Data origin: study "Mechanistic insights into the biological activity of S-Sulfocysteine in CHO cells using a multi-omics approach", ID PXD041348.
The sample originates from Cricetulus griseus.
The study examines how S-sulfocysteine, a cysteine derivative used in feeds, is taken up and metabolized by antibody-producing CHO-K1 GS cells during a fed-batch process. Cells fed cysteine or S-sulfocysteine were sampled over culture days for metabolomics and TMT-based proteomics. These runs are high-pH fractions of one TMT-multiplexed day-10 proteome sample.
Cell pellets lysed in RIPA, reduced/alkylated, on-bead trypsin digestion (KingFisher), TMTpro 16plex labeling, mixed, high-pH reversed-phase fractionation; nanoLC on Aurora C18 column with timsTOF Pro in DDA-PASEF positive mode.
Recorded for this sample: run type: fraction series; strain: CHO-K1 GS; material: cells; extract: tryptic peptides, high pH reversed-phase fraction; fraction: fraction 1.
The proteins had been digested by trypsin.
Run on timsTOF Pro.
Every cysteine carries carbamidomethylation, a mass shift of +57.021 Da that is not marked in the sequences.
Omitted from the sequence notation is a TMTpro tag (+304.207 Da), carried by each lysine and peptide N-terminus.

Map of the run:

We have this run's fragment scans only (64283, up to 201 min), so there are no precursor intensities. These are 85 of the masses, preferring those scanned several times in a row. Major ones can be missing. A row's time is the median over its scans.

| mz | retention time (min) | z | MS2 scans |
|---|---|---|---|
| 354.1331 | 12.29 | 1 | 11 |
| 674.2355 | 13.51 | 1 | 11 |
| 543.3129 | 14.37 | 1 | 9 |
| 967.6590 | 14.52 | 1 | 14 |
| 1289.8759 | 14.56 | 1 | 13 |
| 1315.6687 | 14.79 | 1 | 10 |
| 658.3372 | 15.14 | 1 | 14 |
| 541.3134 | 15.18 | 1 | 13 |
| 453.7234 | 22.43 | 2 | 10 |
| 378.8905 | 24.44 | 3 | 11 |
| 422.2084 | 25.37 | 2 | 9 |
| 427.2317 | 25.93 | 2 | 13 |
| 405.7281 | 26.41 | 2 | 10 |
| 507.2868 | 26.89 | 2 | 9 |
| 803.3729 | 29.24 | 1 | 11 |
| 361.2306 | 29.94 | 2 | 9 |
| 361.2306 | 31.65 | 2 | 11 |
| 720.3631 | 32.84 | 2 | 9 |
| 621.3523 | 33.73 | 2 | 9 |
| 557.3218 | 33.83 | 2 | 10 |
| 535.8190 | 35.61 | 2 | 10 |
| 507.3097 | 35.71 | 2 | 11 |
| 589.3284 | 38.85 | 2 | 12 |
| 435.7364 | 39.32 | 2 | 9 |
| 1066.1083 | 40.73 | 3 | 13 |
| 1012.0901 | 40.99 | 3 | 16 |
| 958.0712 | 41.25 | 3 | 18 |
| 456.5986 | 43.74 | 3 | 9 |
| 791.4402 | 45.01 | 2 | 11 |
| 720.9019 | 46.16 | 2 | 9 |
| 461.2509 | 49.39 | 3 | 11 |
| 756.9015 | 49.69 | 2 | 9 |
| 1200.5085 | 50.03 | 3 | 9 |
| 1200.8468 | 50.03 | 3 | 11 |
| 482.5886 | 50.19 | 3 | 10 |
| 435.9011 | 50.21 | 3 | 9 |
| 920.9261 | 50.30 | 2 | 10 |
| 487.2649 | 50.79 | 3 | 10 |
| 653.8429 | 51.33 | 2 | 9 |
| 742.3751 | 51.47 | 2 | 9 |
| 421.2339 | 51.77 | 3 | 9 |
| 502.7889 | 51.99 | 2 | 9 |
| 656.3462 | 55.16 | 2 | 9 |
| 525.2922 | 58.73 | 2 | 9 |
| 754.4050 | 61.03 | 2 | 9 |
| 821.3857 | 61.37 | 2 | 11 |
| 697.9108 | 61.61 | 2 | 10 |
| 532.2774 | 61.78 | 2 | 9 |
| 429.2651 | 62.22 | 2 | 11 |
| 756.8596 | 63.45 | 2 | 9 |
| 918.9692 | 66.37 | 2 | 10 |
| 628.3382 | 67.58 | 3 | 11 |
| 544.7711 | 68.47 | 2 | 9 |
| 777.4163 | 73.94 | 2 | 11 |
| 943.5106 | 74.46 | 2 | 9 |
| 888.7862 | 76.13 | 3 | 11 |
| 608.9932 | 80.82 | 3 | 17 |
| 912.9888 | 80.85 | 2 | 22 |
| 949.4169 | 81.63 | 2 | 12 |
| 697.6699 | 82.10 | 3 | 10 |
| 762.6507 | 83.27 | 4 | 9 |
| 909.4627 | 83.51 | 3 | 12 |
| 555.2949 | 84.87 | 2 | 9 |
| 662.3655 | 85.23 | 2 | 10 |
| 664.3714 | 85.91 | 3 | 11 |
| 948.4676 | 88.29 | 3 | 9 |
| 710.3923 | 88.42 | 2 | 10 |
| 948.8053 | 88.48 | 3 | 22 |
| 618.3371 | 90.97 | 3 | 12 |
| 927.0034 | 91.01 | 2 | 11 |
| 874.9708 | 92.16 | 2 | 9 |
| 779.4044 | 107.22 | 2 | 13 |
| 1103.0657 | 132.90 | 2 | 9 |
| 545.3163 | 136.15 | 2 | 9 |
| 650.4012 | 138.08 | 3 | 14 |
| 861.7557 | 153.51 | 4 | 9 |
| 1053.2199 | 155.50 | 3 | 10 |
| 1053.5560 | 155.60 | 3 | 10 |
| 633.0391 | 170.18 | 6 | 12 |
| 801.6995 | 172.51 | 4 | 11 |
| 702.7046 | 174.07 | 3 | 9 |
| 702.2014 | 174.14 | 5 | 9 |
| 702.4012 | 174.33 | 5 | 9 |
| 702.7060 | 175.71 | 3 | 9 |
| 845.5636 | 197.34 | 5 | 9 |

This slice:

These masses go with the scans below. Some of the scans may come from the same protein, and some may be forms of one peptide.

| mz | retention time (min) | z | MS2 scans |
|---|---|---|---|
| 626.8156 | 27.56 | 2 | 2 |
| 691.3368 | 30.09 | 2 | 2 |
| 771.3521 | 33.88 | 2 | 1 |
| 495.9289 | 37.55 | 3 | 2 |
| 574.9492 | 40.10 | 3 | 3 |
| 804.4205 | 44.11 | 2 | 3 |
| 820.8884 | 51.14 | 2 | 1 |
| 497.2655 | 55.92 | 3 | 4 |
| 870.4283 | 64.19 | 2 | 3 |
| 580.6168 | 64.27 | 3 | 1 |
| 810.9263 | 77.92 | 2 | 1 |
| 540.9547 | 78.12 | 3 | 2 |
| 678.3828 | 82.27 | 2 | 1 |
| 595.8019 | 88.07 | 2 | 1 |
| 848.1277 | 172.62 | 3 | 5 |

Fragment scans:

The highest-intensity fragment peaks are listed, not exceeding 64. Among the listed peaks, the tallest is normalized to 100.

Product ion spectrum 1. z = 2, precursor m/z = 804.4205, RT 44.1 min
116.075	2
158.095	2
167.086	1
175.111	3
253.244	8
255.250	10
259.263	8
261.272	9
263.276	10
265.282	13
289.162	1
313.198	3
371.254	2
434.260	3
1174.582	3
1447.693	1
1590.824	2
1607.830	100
Annotation: y2 = 289.162, y12 = 1174.582, b1 = 434.260, y1-NH3 = 158.095, prec = 1607.830
Sequences that fit:
* EPSTTSGGGQLNR - 0.60

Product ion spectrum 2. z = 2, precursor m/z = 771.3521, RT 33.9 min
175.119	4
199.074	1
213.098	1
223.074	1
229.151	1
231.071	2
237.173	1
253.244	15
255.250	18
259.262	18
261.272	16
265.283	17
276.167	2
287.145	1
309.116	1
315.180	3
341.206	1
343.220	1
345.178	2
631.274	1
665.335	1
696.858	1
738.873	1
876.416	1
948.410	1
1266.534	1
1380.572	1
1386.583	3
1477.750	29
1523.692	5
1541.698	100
Annotation: y1 = 175.119, y2 = 276.167, y8 = 948.410, b3 = 665.335, b8 = 1266.534, b5-H2O = 876.416, prec = 1541.698
Sequences that fit:
* CEATQCPDTR - 0.80

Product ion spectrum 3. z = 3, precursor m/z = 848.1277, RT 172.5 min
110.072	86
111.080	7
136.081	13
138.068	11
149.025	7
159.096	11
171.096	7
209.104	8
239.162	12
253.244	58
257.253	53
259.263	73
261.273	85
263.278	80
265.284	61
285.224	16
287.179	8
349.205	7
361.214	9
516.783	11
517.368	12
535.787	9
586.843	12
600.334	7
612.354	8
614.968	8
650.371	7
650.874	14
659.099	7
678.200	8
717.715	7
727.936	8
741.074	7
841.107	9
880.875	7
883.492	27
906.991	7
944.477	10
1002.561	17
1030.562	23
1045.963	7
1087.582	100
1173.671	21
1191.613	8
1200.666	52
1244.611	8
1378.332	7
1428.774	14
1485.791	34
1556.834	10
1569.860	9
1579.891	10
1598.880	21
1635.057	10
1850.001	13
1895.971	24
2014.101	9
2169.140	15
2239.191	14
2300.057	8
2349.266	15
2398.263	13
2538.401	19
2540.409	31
Annotation: none
Sequences that fit: no confident match

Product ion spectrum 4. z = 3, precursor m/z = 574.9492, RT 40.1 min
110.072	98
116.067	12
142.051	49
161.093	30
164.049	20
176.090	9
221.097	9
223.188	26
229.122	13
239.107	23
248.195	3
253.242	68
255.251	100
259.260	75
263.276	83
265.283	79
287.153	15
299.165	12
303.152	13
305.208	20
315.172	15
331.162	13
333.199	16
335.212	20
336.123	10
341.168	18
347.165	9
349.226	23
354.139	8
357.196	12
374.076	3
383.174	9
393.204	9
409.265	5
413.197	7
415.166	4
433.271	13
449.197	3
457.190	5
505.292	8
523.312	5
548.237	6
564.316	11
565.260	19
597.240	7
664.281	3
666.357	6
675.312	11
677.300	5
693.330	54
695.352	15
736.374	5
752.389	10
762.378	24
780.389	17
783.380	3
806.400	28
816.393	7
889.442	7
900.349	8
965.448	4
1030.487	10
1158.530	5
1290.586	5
Annotation: y5 = 565.260, y6 = 693.330, y6++ = 347.165, y7 = 806.400, y9 = 1030.487, y11 = 1290.586, b1 = 433.271, b2 = 564.316, b4 = 780.389, y5-NH3 = 548.237, y6-H2O = 675.312, b4-H2O = 762.378, Imm-H = 110.072
Sequences that fit:
* QMESHIQSTSDR - 0.99

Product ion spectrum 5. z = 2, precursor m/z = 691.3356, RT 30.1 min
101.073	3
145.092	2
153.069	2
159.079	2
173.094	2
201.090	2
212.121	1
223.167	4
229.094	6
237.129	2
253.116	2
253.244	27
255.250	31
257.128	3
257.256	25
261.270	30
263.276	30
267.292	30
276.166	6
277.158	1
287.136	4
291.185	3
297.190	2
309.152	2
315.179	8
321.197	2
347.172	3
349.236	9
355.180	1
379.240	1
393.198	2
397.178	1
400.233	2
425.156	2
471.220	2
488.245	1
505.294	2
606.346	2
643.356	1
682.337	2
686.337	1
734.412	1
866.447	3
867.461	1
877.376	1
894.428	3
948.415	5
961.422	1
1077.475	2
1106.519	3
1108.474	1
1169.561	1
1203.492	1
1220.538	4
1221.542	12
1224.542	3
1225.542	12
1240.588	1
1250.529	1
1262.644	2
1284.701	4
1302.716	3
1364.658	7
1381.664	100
Annotation: y2 = 276.166, y4 = 488.245, y7 = 877.376, y8 = 948.415, b2 = 505.294, b3 = 606.346, b4 = 734.412, b5 = 894.428, b7 = 1106.519, y4-NH3 = 471.220, prec-H2O++ = 682.337, prec = 1381.664
Sequences that fit:
* EATQCPDTR - 0.80

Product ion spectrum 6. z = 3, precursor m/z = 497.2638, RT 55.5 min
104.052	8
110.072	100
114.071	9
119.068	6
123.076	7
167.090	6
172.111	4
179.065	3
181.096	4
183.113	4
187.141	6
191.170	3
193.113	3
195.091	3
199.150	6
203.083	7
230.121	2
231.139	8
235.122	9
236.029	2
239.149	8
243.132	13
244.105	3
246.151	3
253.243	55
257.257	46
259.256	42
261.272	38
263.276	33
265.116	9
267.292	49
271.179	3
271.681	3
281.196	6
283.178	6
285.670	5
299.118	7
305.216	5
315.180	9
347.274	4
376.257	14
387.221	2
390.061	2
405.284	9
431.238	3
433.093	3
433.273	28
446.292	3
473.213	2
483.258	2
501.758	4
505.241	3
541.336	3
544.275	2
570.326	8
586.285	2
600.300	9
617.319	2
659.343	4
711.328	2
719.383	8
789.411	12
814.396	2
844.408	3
Annotation: y5 = 617.319, y7 = 789.411, b1 = 376.257, b2 = 433.273, b3 = 570.326, b3++ = 285.670, y5-NH3 = 600.300, a2 = 405.284, Imm-M = 104.052, Imm-H = 110.072, cleaved tag = 305.216
Sequences that fit:
* AGHMATLEEAR - 0.95

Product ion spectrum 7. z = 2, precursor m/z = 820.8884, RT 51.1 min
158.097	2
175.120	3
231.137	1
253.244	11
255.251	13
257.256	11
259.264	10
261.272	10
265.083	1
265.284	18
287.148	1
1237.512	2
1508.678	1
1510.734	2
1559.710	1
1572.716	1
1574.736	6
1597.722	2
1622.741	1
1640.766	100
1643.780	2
Annotation: y1 = 175.120, y10 = 1237.512, prec = 1640.766
Sequences that fit:
* VCEATQCPDTR - 0.60

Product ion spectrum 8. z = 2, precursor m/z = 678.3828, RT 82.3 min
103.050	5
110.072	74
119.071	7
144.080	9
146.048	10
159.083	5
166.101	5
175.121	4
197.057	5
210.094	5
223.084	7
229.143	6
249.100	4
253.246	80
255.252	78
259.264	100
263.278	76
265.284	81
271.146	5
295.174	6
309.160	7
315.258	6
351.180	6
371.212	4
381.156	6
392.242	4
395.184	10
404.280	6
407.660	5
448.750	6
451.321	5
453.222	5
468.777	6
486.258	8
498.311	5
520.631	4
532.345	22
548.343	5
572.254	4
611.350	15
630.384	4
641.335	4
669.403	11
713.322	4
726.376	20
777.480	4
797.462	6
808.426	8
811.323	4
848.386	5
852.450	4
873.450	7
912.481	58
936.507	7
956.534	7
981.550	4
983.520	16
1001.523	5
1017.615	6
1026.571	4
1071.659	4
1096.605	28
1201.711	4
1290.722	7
Annotation: b1 = 404.280, b2 = 532.345, b3 = 669.403, b4 = 797.462, b5 = 912.481, b6 = 983.520, b7 = 1096.605, Imm-H = 110.072
Sequences that fit:
* VQHQDALQI - 0.98

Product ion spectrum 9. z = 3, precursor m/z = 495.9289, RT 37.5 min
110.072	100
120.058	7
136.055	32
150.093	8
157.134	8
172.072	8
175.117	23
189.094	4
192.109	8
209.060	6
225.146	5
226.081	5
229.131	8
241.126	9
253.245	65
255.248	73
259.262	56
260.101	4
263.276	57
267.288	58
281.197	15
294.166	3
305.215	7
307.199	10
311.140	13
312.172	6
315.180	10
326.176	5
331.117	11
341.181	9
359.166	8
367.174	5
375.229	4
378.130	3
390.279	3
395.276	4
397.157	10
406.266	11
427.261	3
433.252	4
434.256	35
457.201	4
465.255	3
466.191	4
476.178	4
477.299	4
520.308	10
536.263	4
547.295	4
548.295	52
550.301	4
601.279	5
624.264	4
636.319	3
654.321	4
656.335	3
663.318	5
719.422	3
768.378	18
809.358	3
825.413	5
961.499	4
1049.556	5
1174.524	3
Annotation: y1 = 175.117, y2 = 312.172, y5 = 654.321, y6 = 768.378, b1 = 434.256, b2 = 548.295, b6 = 961.499, b9++ = 656.335, y2-H2O = 294.166, y5-H2O = 636.319, a1 = 406.266, a2 = 520.308, internal NENV = 457.201, Imm-H = 110.072, cleaved tag = 305.215
Sequences that fit:
* ENLGNENVHR - 0.99

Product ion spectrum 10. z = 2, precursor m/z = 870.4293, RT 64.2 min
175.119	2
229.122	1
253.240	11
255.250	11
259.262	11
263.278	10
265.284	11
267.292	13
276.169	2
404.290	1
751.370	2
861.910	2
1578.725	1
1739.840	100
Annotation: y1 = 175.119, y2 = 276.169, b1 = 404.290, prec-NH3++ = 861.910, prec = 1739.840
Sequences that fit:
* VVCEATQCPDTR - 0.70

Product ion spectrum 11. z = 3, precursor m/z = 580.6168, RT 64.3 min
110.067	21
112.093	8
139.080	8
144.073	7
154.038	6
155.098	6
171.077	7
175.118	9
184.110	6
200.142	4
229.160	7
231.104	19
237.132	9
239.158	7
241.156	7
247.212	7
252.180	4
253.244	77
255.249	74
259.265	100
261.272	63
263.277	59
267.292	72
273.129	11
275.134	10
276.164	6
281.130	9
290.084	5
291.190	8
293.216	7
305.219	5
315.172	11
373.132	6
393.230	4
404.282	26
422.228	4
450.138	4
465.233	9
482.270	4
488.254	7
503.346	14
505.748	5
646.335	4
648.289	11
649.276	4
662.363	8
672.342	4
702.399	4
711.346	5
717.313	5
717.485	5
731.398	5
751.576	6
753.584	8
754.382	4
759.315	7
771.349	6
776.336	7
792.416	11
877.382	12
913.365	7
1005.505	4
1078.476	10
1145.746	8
Annotation: y1 = 175.118, y2 = 276.164, y4 = 488.254, y5 = 648.289, y6 = 776.336, y7 = 877.382, b1 = 404.282, b2 = 503.346, b4 = 792.416, y6-NH3 = 759.315
Sequences that fit:
* VVCEATQCPDTR - 0.90

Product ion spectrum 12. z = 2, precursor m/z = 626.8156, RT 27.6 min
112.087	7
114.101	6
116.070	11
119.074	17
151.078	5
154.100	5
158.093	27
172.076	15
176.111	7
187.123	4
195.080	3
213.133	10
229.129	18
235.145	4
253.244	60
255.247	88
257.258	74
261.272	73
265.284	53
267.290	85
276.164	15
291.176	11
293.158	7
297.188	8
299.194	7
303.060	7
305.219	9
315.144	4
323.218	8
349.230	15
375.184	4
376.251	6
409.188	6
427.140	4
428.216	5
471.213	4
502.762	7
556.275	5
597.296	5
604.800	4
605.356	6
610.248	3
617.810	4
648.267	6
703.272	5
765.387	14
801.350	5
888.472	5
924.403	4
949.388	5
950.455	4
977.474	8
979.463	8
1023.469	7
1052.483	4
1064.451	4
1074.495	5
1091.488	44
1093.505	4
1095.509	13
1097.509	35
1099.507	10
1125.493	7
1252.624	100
Annotation: y2 = 276.164, y5 = 648.267, b1 = 376.251, b3 = 605.356, b4 = 765.387, b6 = 977.474, y1-NH3 = 158.093, y4-NH3 = 471.213, prec-H2O++ = 617.810, prec = 1252.624, Imm-R-NH3 = 112.087
Sequences that fit:
* ATQCPDTR - 0.35

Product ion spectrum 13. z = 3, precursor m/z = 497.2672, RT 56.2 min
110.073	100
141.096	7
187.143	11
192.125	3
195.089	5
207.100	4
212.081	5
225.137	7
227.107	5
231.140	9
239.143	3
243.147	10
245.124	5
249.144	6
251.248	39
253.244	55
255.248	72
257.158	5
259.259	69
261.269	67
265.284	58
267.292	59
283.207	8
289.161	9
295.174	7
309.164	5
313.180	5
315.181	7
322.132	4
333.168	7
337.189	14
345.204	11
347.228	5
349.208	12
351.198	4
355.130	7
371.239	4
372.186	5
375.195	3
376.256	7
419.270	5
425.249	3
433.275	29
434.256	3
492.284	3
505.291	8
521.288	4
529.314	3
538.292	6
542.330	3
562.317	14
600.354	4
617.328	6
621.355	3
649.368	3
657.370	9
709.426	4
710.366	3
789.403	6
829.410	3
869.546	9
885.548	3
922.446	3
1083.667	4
The same precursor as scan 6. Shared peaks include that scan's b1, b2, y5 and y7.
Annotation: y3 = 375.195, y5 = 617.328, y5++ = 309.164, y7 = 789.403, b1 = 376.256, b2 = 433.275, a3 = 542.330, Imm-H = 110.073
Sequences that fit:
* AGHMATLEEAR - 0.80

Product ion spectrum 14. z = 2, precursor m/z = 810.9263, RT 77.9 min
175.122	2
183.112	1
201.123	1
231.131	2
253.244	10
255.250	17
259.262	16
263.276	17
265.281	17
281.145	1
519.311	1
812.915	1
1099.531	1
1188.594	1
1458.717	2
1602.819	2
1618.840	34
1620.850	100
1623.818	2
Annotation: y1 = 175.122, y10 = 1188.594, prec = 1620.850
Sequences that fit:
* QLDEVVSENQR - 0.60

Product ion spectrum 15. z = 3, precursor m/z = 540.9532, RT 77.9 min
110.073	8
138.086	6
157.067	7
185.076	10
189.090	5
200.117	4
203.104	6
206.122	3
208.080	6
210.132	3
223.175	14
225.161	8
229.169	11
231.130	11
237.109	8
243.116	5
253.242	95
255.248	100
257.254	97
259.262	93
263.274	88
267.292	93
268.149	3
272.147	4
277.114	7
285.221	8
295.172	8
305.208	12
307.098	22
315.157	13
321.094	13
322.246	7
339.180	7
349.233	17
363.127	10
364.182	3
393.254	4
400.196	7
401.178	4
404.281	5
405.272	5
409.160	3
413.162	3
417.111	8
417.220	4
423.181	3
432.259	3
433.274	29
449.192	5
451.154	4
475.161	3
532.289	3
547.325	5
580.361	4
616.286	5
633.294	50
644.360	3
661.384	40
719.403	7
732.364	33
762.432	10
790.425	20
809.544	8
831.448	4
Annotation: y3 = 417.220, y5 = 633.294, y6 = 732.364, b1 = 433.274, b3 = 661.384, b4 = 790.425, y3-NH3 = 400.196, b3-NH3 = 644.360, a4 = 762.432
Sequences that fit:
* QLDEVVSENQR - 0.99

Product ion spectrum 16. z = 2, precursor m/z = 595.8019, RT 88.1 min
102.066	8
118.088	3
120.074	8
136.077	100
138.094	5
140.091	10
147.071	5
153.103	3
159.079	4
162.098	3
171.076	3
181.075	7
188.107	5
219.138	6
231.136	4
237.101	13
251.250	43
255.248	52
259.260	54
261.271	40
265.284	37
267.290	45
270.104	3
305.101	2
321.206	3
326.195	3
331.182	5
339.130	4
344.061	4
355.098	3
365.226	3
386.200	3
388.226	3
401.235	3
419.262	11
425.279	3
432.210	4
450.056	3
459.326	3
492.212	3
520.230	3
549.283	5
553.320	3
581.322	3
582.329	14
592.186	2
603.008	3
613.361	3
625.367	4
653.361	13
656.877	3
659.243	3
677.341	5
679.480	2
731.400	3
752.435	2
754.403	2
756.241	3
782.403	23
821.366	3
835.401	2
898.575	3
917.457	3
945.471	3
Annotation: y1 = 118.088, b1 = 419.262, b2 = 582.329, b3 = 653.361, b4 = 782.403, b5 = 945.471, y4-H2O = 520.230, a3 = 625.367, internal AEYQ = 492.212, Imm-Y = 136.077
Sequences that fit:
* NYAEYQV - 0.70

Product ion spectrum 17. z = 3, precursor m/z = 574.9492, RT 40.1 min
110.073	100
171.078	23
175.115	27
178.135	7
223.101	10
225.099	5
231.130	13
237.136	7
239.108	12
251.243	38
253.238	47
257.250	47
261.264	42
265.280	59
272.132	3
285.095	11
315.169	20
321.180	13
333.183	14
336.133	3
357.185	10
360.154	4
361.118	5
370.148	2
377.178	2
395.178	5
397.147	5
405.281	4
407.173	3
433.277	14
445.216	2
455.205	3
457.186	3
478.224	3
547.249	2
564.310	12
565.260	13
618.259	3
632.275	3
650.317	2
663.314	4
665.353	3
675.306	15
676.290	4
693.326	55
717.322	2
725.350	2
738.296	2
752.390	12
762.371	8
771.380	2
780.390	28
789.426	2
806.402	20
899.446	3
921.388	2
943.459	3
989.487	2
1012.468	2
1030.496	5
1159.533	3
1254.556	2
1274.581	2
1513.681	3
The same precursor as scan 4 and at about the same time. The peaks in common include that scan's b1, b2, b4, y5, y6, y7 and y9.
Annotation: y3 = 377.178, y4 = 478.224, y5 = 565.260, y6 = 693.326, y7 = 806.402, y8 = 943.459, y9 = 1030.496, y10 = 1159.533, b1 = 433.277, b2 = 564.310, b4 = 780.390, y2-H2O = 272.132, y3-NH3 = 360.154, y5-H2O = 547.249, y6-H2O = 675.306, y6-NH3 = 676.290, y9-H2O = 1012.468, b4-H2O = 762.371, b5-H2O = 899.446, a1 = 405.281, a3 = 665.353, a4 = 752.390, Imm-H = 110.073
Sequences that fit:
* QMESHIQSTSDR - 0.99

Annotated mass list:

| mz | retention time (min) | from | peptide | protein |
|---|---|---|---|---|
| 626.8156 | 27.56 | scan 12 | ATQCPDTR (only a guess) | Importin subunit beta-1 (A0A061HXH9), if the peptide is right |
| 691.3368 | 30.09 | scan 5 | EATQCPDTR (uncertain) | Importin subunit beta-1 (A0A061HXH9), if the peptide is right |
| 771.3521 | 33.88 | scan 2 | CEATQCPDTR (uncertain) | Importin subunit beta-1 (A0A061HXH9), if the peptide is right |
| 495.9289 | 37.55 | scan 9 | ENLGNENVHR | Importin subunit beta-1 (A0A061HXH9) |
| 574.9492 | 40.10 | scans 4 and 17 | QMESHIQSTSDR | Importin subunit beta-1 (A0A061HXH9) |
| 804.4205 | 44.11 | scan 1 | EPSTTSGGGQLNR (uncertain) | LisH domain and HEAT repeat-containing protein (A0A061I5P3), if the peptide is right |
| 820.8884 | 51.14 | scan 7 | VCEATQCPDTR (uncertain) | Importin subunit beta-1 (A0A061HXH9), if the peptide is right |
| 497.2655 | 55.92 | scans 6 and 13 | AGHMATLEEAR | Importin subunit beta-1 (A0A061HXH9) |
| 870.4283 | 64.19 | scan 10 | VVCEATQCPDTR (uncertain) | Importin subunit beta-1 (A0A061HXH9), if the peptide is right |
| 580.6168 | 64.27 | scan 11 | VVCEATQCPDTR | Importin subunit beta-1 (A0A061HXH9) |
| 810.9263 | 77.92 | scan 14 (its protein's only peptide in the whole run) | QLDEVVSENQR (uncertain) | Atf6, if the peptide is right (rests on one peptide) |
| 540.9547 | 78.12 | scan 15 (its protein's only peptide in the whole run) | QLDEVVSENQR | Atf6 (rests on one peptide) |
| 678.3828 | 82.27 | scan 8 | VQHQDALQI | Importin subunit beta-1 (A0A061HXH9) |
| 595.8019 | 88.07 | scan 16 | NYAEYQV (uncertain) | Importin subunit beta-1 (A0A061HXH9), if the peptide is right |
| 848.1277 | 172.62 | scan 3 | unlabelled | - |

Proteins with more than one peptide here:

- Scans 4, 6, 8, 9, 11 and 17: 5 peptides of Importin subunit beta-1 (H671_7g18578, A0A061HXH9). These scans cover residues 629-639, 970-981, 1312-1323, 1344-1352 and 1447-1456 of its 1580 residues. Scans 2, 5, 7, 10, 12, 13 and 16 may belong here too.